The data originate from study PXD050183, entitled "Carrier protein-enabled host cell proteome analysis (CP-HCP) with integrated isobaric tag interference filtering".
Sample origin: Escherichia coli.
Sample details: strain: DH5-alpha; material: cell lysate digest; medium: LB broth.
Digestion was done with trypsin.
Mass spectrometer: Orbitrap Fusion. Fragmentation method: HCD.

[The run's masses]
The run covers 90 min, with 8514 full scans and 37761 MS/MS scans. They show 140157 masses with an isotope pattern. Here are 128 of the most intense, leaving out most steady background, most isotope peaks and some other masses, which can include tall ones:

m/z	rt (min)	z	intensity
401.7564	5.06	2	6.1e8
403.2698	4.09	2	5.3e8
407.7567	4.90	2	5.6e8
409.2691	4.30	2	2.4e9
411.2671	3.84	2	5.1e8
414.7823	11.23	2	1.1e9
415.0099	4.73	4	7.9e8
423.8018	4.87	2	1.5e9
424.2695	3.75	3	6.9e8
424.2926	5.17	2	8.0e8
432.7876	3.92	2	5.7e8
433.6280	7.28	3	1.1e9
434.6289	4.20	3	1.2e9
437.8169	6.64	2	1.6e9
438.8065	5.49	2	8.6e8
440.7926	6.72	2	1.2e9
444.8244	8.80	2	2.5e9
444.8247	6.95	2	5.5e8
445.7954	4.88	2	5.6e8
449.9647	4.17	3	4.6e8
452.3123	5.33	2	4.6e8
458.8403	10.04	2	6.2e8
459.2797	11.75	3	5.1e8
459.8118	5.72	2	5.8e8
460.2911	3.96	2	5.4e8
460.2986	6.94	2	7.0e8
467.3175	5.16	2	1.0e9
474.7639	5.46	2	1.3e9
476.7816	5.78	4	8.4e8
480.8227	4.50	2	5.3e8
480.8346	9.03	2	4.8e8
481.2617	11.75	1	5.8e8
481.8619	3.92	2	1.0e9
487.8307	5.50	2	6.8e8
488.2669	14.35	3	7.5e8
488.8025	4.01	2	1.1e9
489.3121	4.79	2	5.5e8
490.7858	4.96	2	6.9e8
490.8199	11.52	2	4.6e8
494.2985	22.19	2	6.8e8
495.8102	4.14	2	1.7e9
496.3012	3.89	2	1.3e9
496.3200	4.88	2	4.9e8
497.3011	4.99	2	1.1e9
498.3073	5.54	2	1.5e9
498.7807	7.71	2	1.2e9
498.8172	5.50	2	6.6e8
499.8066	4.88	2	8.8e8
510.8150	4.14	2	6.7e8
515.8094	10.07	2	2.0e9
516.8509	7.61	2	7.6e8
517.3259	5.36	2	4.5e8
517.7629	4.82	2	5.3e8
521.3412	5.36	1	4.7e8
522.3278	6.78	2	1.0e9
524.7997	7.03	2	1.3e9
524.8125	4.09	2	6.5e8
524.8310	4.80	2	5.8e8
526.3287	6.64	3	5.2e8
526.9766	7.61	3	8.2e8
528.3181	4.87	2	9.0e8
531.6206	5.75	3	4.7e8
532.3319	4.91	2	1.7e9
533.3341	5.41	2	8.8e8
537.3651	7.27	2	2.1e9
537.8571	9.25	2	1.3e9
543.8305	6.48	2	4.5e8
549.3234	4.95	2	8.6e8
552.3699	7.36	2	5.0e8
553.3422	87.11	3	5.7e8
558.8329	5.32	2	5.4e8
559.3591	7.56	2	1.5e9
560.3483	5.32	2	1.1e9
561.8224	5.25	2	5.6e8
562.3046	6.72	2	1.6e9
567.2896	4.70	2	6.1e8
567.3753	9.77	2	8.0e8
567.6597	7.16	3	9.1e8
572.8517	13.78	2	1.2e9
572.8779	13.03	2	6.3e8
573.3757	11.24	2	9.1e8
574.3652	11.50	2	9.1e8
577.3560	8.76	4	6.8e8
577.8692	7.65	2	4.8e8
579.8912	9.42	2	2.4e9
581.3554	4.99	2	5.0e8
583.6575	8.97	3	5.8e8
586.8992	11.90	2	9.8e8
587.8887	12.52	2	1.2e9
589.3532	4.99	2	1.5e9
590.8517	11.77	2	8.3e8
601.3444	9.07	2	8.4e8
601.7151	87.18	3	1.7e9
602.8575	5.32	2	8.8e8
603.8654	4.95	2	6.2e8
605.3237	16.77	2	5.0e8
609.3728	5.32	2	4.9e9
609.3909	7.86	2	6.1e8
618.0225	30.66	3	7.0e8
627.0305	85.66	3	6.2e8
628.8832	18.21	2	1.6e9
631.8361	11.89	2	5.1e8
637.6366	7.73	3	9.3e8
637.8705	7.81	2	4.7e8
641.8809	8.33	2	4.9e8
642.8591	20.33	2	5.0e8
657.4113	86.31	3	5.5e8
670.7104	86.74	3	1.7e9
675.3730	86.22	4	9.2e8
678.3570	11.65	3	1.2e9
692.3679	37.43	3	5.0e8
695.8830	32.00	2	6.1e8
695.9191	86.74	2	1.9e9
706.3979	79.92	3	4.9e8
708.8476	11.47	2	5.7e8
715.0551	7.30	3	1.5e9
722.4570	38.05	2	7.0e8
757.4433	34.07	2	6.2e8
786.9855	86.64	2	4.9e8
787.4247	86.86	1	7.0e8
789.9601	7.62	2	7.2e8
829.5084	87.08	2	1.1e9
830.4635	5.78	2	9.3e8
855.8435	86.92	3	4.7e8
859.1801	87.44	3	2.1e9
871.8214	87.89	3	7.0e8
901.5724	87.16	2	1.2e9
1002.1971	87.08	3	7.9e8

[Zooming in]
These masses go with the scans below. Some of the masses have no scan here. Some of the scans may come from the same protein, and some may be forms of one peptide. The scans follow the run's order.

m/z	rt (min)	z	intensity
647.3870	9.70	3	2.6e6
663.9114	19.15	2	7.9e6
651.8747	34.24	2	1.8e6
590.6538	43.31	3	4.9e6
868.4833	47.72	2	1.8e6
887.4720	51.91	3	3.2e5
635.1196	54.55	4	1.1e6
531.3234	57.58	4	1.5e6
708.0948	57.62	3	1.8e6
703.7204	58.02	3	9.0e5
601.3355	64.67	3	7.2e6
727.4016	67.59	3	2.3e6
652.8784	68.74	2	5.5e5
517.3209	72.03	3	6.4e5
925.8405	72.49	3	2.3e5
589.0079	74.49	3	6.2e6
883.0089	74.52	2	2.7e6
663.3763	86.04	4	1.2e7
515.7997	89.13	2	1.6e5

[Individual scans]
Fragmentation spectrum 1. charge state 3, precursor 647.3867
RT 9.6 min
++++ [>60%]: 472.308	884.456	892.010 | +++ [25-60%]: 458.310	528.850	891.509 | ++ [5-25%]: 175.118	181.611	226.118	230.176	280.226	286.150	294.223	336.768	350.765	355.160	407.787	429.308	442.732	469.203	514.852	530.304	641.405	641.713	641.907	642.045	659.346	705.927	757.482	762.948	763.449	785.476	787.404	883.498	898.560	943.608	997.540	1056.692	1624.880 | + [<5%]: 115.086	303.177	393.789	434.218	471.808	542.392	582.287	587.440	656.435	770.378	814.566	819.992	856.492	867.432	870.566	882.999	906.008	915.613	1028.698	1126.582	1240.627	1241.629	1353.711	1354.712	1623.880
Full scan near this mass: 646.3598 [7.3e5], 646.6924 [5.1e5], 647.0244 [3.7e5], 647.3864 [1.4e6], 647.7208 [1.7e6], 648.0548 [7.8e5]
Candidates, best first:
* [TMT6plex]-K[TMT6plex]LNEIPQENIQR | 99%
Peak assignments:
m/z 175.118: y1
m/z 226.118: internal PQ
m/z 286.150: y2-17
m/z 294.223: b1^2
m/z 303.177: y2
m/z 350.765: b2^2
m/z 355.160: internal PQE
m/z 407.787: b3^2
m/z 434.218: y7-17^2
m/z 442.732: y7^2
m/z 469.203: internal PQEN
m/z 472.308: b4^2
m/z 528.850: b5^2
m/z 530.304: y4
m/z 582.287: internal PQENI
m/z 587.440: b1
m/z 641.405: b7^2
m/z 641.713: precursor-17^3
m/z 641.907: b7^2 isotope
m/z 642.045: precursor-17^3 isotope
m/z 659.346: y5
m/z 705.927: b8^2
m/z 762.948: b9^2
m/z 763.449: b9^2 isotope
m/z 770.378: y6-17
m/z 787.404: y6
m/z 814.566: b3
m/z 867.432: y7-17
m/z 883.498: b11^2
m/z 884.456: y7
m/z 943.608: b4
m/z 997.540: y8
m/z 1056.692: b5
m/z 1126.582: y9
m/z 1240.627: y10
m/z 1241.629: y10 isotope
m/z 1353.711: y11
m/z 1354.712: y11 isotope

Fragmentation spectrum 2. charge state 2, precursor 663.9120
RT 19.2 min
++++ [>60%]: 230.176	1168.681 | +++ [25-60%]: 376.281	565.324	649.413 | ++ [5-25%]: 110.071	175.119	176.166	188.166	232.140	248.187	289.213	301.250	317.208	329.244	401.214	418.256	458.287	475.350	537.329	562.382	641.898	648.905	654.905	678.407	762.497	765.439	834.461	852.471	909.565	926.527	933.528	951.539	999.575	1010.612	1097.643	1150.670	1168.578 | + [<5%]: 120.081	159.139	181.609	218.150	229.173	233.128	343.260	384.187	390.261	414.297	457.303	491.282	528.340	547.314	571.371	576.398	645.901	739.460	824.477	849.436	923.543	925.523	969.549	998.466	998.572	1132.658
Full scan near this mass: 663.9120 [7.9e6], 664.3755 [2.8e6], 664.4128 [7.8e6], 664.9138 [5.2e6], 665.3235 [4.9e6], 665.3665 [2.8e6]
Candidates, best first:
* [TMT6plex]-STFISSVK[TMT6plex] | 99%
Peak assignments:
m/z 120.081: immonium F
m/z 289.213: a1
m/z 317.208: b1
m/z 376.281: y1
m/z 390.261: a2
m/z 418.256: b2
m/z 475.350: y2
m/z 537.329: a3
m/z 547.314: b3-18
m/z 562.382: y3
m/z 565.324: b3
m/z 649.413: y4
m/z 654.905: precursor-18^2
m/z 678.407: b4
m/z 762.497: y5
m/z 765.439: b5
m/z 824.477: a6
m/z 834.461: b6-18
m/z 852.471: b6
m/z 909.565: y6
m/z 923.543: a7
m/z 933.528: b7-18
m/z 951.539: b7
m/z 1010.612: y7

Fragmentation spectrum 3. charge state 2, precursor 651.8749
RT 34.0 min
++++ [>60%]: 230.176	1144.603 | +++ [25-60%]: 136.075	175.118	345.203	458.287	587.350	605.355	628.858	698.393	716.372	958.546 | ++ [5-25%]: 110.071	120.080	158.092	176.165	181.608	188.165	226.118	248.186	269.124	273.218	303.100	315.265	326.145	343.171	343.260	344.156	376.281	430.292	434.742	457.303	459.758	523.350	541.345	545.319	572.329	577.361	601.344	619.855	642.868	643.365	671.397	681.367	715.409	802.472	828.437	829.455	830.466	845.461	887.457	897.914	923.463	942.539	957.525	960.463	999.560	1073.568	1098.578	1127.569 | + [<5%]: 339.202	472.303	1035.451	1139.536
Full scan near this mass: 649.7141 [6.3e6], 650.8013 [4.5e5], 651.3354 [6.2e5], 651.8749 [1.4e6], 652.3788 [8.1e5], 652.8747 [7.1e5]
Candidates, best first:
* [TMT6plex]-DLFPQIGQR | 99%
Peak assignments:
m/z 120.080: immonium F
m/z 158.092: y1-17
m/z 175.118: y1
m/z 339.202: internal PQI
m/z 343.171: y3-17
m/z 345.203: b1
m/z 430.292: a2
m/z 458.287: b2
m/z 577.361: a3
m/z 587.350: b3-18
m/z 601.344: y5
m/z 605.355: b3
m/z 642.868: precursor-18^2
m/z 643.365: precursor-17^2
m/z 681.367: y6-17
m/z 698.393: y6
m/z 802.472: a5
m/z 828.437: y7-17
m/z 830.466: b5
m/z 845.461: y7
m/z 958.546: y8

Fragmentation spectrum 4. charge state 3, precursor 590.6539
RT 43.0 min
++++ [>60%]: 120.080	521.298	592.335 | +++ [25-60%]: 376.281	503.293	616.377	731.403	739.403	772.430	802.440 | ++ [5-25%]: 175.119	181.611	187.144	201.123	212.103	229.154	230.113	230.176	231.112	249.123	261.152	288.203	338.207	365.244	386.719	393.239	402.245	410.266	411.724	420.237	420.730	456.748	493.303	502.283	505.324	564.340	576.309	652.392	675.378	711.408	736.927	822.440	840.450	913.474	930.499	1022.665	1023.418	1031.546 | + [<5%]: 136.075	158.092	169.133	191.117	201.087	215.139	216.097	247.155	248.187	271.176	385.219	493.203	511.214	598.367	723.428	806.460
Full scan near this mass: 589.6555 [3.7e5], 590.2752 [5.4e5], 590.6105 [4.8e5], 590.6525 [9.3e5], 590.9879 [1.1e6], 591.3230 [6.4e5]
Candidates, best first:
* [TMT6plex]-YQAFTQADLTNLR | 99%
Peak assignments:
m/z 120.080: immonium F
m/z 136.075: immonium Y
m/z 158.092: y1-17
m/z 175.119: y1
m/z 187.144: internal LT-28
m/z 212.103: internal TQ-18
m/z 215.139: internal LT
m/z 216.097: internal TN
m/z 230.113: internal TQ
m/z 231.112: internal FT-18
m/z 249.123: internal FT
m/z 271.176: y2-17
m/z 288.203: y2
m/z 385.219: y3-17
m/z 402.245: y3
m/z 456.748: y8-18^2
m/z 503.293: y4
m/z 598.367: y5-18
m/z 616.377: y5
m/z 731.403: y6
m/z 739.403: b4
m/z 802.440: y7
m/z 822.440: b5-18
m/z 840.450: b5
m/z 913.474: y8-17
m/z 930.499: y8
m/z 1031.546: y9

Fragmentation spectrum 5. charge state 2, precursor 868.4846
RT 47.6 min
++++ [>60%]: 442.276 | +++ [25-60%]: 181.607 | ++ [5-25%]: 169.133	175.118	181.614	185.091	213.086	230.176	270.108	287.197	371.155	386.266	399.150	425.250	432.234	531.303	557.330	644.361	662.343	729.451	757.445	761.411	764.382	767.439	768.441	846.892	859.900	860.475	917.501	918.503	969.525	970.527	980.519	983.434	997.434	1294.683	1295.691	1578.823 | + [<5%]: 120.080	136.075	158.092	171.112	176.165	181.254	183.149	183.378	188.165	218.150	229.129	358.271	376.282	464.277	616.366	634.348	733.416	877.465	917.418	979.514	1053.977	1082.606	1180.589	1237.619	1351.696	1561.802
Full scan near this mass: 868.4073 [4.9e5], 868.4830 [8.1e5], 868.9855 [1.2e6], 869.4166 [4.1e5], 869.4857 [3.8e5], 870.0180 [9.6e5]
Candidates, best first:
* [TMT6plex]-GVGNSIPDIPDPVAR | 99%
Peak assignments:
m/z 158.092: y1-17
m/z 175.118: y1
m/z 229.129: y2-17
m/z 287.197: b1
m/z 358.271: a2
m/z 386.266: b2
m/z 425.250: y4-17
m/z 442.276: y4
m/z 557.330: b4
m/z 616.366: a5
m/z 644.361: b5
m/z 729.451: a6
m/z 757.445: b6
m/z 767.439: y7
m/z 969.525: b8
m/z 979.514: y9
m/z 1082.606: b9
m/z 1294.683: b11

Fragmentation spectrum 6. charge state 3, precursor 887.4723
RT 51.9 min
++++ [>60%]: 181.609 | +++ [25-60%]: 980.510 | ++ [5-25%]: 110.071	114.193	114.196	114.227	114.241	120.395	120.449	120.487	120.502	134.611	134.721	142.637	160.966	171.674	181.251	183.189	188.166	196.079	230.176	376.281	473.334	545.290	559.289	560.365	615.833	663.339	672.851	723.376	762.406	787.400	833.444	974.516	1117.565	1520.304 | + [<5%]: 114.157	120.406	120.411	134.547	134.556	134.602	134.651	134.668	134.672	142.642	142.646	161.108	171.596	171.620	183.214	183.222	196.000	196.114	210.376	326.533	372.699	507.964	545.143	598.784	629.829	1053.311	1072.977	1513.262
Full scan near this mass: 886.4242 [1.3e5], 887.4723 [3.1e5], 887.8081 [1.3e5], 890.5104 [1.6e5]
Candidates, best first:
* [TMT6plex]-GSMASVAFHLNTQLNNGESPK[TMT6plex] | 99%
Peak assignments:
m/z 110.071: immonium H
m/z 376.281: y1
m/z 473.334: y2
m/z 559.289: b9^2
m/z 560.365: y3
m/z 615.833: b10^2
m/z 663.339: b5
m/z 672.851: b11^2
m/z 723.376: b12^2
m/z 762.406: b6
m/z 787.400: b13^2
m/z 833.444: b7
m/z 974.516: y7
m/z 980.510: b8
m/z 1117.565: b9

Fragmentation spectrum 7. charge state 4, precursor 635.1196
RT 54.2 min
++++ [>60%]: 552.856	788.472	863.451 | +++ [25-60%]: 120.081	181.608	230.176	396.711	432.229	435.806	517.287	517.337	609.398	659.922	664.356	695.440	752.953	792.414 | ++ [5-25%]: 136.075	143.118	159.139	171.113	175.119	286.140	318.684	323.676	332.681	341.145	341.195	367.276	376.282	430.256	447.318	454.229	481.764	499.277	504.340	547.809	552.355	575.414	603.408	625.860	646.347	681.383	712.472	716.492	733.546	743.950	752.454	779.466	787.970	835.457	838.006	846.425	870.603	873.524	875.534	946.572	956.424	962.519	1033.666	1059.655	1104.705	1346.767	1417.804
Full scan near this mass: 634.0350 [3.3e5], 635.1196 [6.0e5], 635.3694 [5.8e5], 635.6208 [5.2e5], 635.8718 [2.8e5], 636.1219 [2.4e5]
Candidates, best first:
* [TMT6plex]-AESFQAVADATLAYHK[TMT6plex]K[TMT6plex] | 99%
Peak assignments:
m/z 120.081: immonium F
m/z 136.075: immonium Y
m/z 143.118: internal AV-28
m/z 171.113: internal AV
m/z 367.276: y2^2
m/z 376.282: y1
m/z 430.256: b2
m/z 435.806: y3^2
m/z 499.277: b3-18
m/z 517.287: b3
m/z 517.337: y4^2
m/z 552.856: y5^2
m/z 609.398: y6^2
m/z 646.347: b4-18
m/z 659.922: y7^2
m/z 664.356: b4
m/z 695.440: y8^2
m/z 733.546: y2
m/z 743.950: y9-18^2
m/z 752.953: y9^2
m/z 779.466: y10-18^2
m/z 788.472: y10^2
m/z 792.414: b5
m/z 835.457: a6
m/z 838.006: y11^2
m/z 846.425: b6-17
m/z 863.451: b6
m/z 870.603: y3
m/z 873.524: y12^2
m/z 962.519: b7
m/z 1033.666: y4
m/z 1104.705: y5

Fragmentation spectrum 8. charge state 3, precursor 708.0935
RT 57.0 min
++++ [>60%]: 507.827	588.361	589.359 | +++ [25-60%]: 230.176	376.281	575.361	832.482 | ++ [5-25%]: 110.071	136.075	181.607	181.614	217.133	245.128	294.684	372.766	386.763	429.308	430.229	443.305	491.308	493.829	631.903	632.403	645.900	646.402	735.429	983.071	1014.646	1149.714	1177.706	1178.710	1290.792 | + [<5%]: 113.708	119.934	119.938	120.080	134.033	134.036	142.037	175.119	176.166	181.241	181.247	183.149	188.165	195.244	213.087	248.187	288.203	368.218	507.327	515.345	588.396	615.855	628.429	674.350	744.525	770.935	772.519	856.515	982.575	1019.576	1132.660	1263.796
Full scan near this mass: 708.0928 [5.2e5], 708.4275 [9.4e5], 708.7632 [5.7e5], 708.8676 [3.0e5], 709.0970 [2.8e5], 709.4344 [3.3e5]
Candidates, best first:
* [TMT6plex]-K[TMT6plex]GQIEYIPFPDK[TMT6plex] | 99%
Peak assignments:
m/z 120.080: immonium F
m/z 136.075: immonium Y
m/z 294.684: y3^2
m/z 368.218: y4^2
m/z 376.281: y1
m/z 386.763: b3^2
m/z 443.305: b4^2
m/z 491.308: y2
m/z 507.827: b5^2
m/z 588.361: y3
m/z 589.359: b6^2
m/z 645.900: b7^2
m/z 646.402: b7^2 isotope
m/z 735.429: y4
m/z 744.525: a3
m/z 772.519: b3
m/z 832.482: y5
m/z 1014.646: b5
m/z 1149.714: a6
m/z 1177.706: b6
m/z 1178.710: b6 isotope
m/z 1290.792: b7

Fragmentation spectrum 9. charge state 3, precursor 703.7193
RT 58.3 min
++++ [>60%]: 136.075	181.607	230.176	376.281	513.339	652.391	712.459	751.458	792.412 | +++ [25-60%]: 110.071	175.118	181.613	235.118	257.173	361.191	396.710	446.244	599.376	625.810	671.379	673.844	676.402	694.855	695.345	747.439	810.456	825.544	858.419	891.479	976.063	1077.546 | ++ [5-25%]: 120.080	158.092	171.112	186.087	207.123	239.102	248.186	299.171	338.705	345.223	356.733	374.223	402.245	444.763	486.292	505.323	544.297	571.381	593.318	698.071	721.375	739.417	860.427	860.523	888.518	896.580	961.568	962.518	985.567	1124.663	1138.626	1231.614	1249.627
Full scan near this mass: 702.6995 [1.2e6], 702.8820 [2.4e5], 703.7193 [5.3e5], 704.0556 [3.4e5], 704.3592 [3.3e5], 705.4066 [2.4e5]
Compared with scan 7, this peptide measures about 428.31 Da lighter. The peaks in common include scan 7's y1. Moved by the same mass, divided by the ion's charge: that scan's y5 to 676.402 (y3 here), y5^2 to 338.705 (y3^2 here).
Candidates, best first:
* [TMT6plex]-ESFQAVADATLAYHK[TMT6plex] | 99%
Peak assignments:
m/z 110.071: immonium H
m/z 120.080: immonium F
m/z 136.075: immonium Y
m/z 257.173: y2^2
m/z 299.171: internal QAV
m/z 338.705: y3^2
m/z 374.223: y4^2
m/z 376.281: y1
m/z 446.244: b2
m/z 513.339: y2
m/z 593.318: b3
m/z 676.402: y3
m/z 721.375: b4
m/z 747.439: y4
m/z 792.412: b5
m/z 860.523: y5
m/z 891.479: b6
m/z 961.568: y6
m/z 962.518: b7
m/z 1077.546: b8
m/z 1231.614: b10-18
m/z 1249.627: b10

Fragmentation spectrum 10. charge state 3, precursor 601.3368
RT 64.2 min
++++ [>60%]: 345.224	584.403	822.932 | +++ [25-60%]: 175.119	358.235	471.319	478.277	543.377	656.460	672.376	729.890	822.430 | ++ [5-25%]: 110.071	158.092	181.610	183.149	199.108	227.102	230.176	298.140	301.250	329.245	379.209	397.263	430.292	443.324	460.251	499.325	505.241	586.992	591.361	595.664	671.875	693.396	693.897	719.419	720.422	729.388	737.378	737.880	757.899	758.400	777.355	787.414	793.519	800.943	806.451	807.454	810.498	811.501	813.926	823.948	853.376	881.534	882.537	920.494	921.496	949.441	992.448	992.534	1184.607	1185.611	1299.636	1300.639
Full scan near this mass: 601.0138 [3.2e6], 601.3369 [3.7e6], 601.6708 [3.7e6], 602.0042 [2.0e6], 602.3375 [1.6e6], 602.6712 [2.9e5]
Candidates, best first:
* [TMT6plex]-QILPEAN[Deamidated]SQIVGFR | 70%
* [TMT6plex]-QILPEANSQIVGFR as its M+1 isotope | 15%
Either deamidation, or the instrument picked a heavier isotope.
Peak assignments (top candidate):
m/z 158.092: y1-17
m/z 175.119: y1
m/z 298.140: internal PEA
m/z 358.235: b1
m/z 379.209: y3
m/z 443.324: a2
m/z 471.319: b2
m/z 478.277: y4
m/z 584.403: b3
m/z 591.361: y5
m/z 595.664: precursor-17^3
m/z 719.419: y6
m/z 806.451: y7
m/z 810.498: b5
m/z 811.501: b5 isotope
m/z 881.534: b6
m/z 882.537: b6 isotope
m/z 921.496: y8
m/z 992.534: y9

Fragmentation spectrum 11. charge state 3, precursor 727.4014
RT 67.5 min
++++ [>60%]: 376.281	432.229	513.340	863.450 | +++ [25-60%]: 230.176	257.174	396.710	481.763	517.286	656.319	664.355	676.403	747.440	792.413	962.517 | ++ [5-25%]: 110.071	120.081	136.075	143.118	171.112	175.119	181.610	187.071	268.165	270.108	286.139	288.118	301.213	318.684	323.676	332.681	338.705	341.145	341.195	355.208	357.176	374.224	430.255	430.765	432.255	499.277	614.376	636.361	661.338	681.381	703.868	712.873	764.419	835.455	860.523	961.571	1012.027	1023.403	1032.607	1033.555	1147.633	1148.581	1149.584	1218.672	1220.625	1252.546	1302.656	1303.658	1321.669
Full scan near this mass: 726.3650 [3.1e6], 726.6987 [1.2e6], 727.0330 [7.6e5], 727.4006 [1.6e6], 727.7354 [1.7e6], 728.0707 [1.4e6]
Relative to scan 9, this peptide measures about 71.05 Da heavier. Recurring here: scan 9's y2, y2^2, y3, y3^2, y4, y4^2, y5 and y6. Moved by the same mass: that scan's b2 to 517.286 (b3 here), b3 to 664.355 (b4 here), b4 to 792.413 (b5 here), b5 to 863.450 (b6 here), b6 to 962.517 (b7 here).
Candidates, best first:
* [TMT6plex]-AESFQAVADATLAYHK[TMT6plex] | 99%
Peak assignments:
m/z 110.071: immonium H
m/z 120.081: immonium F
m/z 136.075: immonium Y
m/z 143.118: internal AV-28
m/z 171.112: internal AV
m/z 187.071: internal AD
m/z 257.174: y2^2
m/z 270.108: internal DAT-18
m/z 286.139: internal VAD
m/z 288.118: internal DAT
m/z 301.213: b1
m/z 338.705: y3^2
m/z 357.176: internal AVAD
m/z 374.224: y4^2
m/z 376.281: y1
m/z 430.255: b2
m/z 430.765: y5^2
m/z 499.277: b3-18
m/z 513.340: y2
m/z 517.286: b3
m/z 636.361: a4
m/z 664.355: b4
m/z 676.403: y3
m/z 747.440: y4
m/z 764.419: a5
m/z 792.413: b5
m/z 835.455: a6
m/z 860.523: y5
m/z 863.450: b6
m/z 961.571: y6
m/z 962.517: b7
m/z 1032.607: y7
m/z 1033.555: b8
m/z 1147.633: y8
m/z 1148.581: b9
m/z 1149.584: b9 isotope
m/z 1218.672: y9
m/z 1302.656: b11-18
m/z 1303.658: b11-17

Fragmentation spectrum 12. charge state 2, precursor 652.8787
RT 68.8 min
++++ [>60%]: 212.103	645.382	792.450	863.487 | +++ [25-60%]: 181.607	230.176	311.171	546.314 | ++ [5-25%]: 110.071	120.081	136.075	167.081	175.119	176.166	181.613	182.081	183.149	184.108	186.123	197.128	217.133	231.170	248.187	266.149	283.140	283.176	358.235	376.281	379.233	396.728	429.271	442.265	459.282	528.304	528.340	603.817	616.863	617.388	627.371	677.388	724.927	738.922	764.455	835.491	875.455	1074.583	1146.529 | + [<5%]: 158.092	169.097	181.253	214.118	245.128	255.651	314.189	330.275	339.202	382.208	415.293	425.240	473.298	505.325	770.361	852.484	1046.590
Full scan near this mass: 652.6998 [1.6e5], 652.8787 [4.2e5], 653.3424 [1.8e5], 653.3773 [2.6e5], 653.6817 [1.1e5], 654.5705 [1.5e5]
Candidates, best first:
* [TMT6plex]-QTSVFAPNVL | 99%
Peak assignments:
m/z 120.081: immonium F
m/z 169.097: internal AP
m/z 184.108: internal PN-28
m/z 186.123: internal NV-28
m/z 212.103: internal PN
m/z 214.118: internal NV
m/z 231.170: y2
m/z 283.140: internal APN
m/z 311.171: internal PNV
m/z 358.235: b1
m/z 382.208: internal APNV
m/z 425.240: y4-17
m/z 442.265: y4
m/z 459.282: b2
m/z 528.304: b3-18
m/z 546.314: b3
m/z 617.388: a4
m/z 627.371: b4-18
m/z 645.382: b4
m/z 764.455: a5
m/z 792.450: b5
m/z 835.491: a6
m/z 863.487: b6
m/z 1046.590: a8
m/z 1074.583: b8

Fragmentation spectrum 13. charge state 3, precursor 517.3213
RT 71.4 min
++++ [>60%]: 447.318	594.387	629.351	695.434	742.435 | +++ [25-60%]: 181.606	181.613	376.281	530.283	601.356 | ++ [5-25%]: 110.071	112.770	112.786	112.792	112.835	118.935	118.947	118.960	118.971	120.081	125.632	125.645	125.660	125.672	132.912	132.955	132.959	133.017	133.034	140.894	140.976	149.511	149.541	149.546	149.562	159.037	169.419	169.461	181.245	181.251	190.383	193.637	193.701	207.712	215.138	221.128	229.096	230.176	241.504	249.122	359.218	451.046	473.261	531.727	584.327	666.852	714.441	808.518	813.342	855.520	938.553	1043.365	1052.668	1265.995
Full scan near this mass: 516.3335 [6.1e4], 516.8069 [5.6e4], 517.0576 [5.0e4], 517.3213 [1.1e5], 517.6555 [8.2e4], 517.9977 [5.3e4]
Candidates, best first:
* [TMT6plex]-GADGVLITFAK[TMT6plex] | 99%
Peak assignments:
m/z 120.081: immonium F
m/z 376.281: y1
m/z 447.318: y2
m/z 473.261: b3
m/z 530.283: b4
m/z 594.387: y3
m/z 601.356: a5
m/z 629.351: b5
m/z 695.434: y4
m/z 714.441: a6
m/z 742.435: b6
m/z 808.518: y5
m/z 855.520: b7
m/z 938.553: b8-18

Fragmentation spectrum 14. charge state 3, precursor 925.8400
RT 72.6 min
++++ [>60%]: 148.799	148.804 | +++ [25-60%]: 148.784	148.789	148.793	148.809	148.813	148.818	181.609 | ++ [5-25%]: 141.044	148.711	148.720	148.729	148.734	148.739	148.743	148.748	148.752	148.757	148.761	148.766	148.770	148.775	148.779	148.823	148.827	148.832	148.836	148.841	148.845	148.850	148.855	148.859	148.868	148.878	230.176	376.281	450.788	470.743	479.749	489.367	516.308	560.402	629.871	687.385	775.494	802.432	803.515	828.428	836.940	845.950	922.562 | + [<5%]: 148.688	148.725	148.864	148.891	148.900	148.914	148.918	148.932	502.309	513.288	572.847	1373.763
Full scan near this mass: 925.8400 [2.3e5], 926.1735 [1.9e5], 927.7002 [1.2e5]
Candidates, best first:
* [TMT6plex]-K[TMT6plex]SEPMLNDTESYFNTAIK[TMT6plex] | 99%
Peak assignments:
m/z 376.281: y1
m/z 450.788: b4^2
m/z 489.367: y2
m/z 516.308: b5^2
m/z 560.402: y3
m/z 572.847: b6^2
m/z 629.871: b7^2
m/z 687.385: b8^2
m/z 775.494: y5
m/z 802.432: b10^2
m/z 803.515: b3
m/z 836.940: b11-18^2
m/z 845.950: b11^2
m/z 922.562: y6
m/z 1373.763: b8

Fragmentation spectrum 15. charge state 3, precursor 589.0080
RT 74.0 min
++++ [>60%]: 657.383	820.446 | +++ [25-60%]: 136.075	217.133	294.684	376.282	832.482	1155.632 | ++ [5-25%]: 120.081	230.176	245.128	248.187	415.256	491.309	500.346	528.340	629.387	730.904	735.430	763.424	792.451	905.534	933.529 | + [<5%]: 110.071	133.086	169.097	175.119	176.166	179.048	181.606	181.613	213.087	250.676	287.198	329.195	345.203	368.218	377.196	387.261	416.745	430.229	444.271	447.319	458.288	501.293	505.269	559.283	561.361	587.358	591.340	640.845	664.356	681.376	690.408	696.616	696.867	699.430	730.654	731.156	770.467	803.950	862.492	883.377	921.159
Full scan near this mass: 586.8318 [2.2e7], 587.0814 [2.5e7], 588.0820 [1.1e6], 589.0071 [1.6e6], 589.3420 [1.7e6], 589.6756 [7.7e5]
Relative to scan 8, this peptide measures about 357.26 Da lighter. The peaks in common include that scan's y1, y2, y3^2, y4, y4^2 and y5. Shifted by that mass: scan 8's b3 to 415.256 (b2 here), b5 to 657.383 (b4 here), b6 to 820.446 (b5 here), b7 to 933.529 (b6 here).
Candidates, best first:
* [TMT6plex]-GQIEYIPFPDK[TMT6plex] | 99%
Peak assignments:
m/z 120.081: immonium F
m/z 136.075: immonium Y
m/z 213.087: internal PD
m/z 217.133: internal PF-28
m/z 245.128: internal PF
m/z 287.198: b1
m/z 294.684: y3^2
m/z 368.218: y4^2
m/z 376.282: y1
m/z 387.261: a2
m/z 415.256: b2
m/z 416.745: y5^2
m/z 491.309: y2
m/z 500.346: a3
m/z 528.340: b3
m/z 629.387: a4
m/z 657.383: b4
m/z 730.904: y10-18^2
m/z 735.430: y4
m/z 792.451: a5
m/z 820.446: b5
m/z 832.482: y5
m/z 905.534: a6
m/z 933.529: b6

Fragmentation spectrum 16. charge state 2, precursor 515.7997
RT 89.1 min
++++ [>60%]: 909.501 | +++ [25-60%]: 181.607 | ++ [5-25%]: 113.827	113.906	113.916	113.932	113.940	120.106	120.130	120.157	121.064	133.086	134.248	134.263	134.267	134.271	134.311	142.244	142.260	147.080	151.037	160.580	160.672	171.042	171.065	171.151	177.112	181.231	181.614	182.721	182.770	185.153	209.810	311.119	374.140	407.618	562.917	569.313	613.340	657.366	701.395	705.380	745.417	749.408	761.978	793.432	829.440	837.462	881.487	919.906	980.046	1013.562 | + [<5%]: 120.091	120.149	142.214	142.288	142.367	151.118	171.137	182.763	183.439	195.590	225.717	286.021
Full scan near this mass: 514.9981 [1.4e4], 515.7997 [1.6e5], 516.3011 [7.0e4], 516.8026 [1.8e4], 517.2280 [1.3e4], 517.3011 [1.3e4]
Candidates, best first: unknown

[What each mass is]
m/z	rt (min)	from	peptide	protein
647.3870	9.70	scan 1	[TMT6plex]-K[TMT6plex]LNEIPQENIQR	spoT
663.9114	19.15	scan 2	[TMT6plex]-STFISSVK[TMT6plex]	malM
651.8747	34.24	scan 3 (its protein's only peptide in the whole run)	[TMT6plex]-DLFPQIGQR	yrdA (rests on one peptide)
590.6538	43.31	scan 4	[TMT6plex]-YQAFTQADLTNLR	hldD
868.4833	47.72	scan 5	[TMT6plex]-GVGNSIPDIPDPVAR	malM
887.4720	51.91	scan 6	[TMT6plex]-GSMASVAFHLNTQLNNGESPK[TMT6plex]	hldD
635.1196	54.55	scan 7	[TMT6plex]-AESFQAVADATLAYHK[TMT6plex]K[TMT6plex]	hldD
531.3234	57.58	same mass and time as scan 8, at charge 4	[TMT6plex]-K[TMT6plex]GQIEYIPFPDK[TMT6plex]	hldD
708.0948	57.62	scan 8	[TMT6plex]-K[TMT6plex]GQIEYIPFPDK[TMT6plex]	hldD
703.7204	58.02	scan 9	[TMT6plex]-ESFQAVADATLAYHK[TMT6plex]	hldD
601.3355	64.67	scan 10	[TMT6plex]-QILPEAN[Deamidated]SQIVGFR (uncertain)	hldD
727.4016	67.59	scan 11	[TMT6plex]-AESFQAVADATLAYHK[TMT6plex]	hldD
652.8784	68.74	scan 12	[TMT6plex]-QTSVFAPNVL	malM
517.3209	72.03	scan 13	[TMT6plex]-GADGVLITFAK[TMT6plex]	spoT
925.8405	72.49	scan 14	[TMT6plex]-K[TMT6plex]SEPMLNDTESYFNTAIK[TMT6plex]	malM
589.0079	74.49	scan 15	[TMT6plex]-GQIEYIPFPDK[TMT6plex]	hldD
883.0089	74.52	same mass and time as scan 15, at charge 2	[TMT6plex]-GQIEYIPFPDK[TMT6plex]	hldD
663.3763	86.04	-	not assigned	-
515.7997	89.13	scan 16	not assigned	-

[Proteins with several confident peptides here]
- Scans 1 and 13: 2 peptides of Guanosine-3',5'-bis(diphosphate) 3'-pyrophosphohydrolase (spoT, P0AG25). These scans cover residues 499-510 and 562-572 of its 702 residues.
- Scans 2, 5, 12 and 14: 4 peptides of Maltose operon periplasmic protein (malM, P03841). These scans cover residues 103-112, 184-198, 251-268 and 296-303 of its 306 residues.
- Scans 4, 6, 7, 8, 9, 10, 11 and 15: 8 peptides of ADP-L-glycero-D-manno-heptose-6-epimerase (hldD, P67911). These scans cover residues 153-166, 179-199, 240-267 and 272-284 of its 310 residues.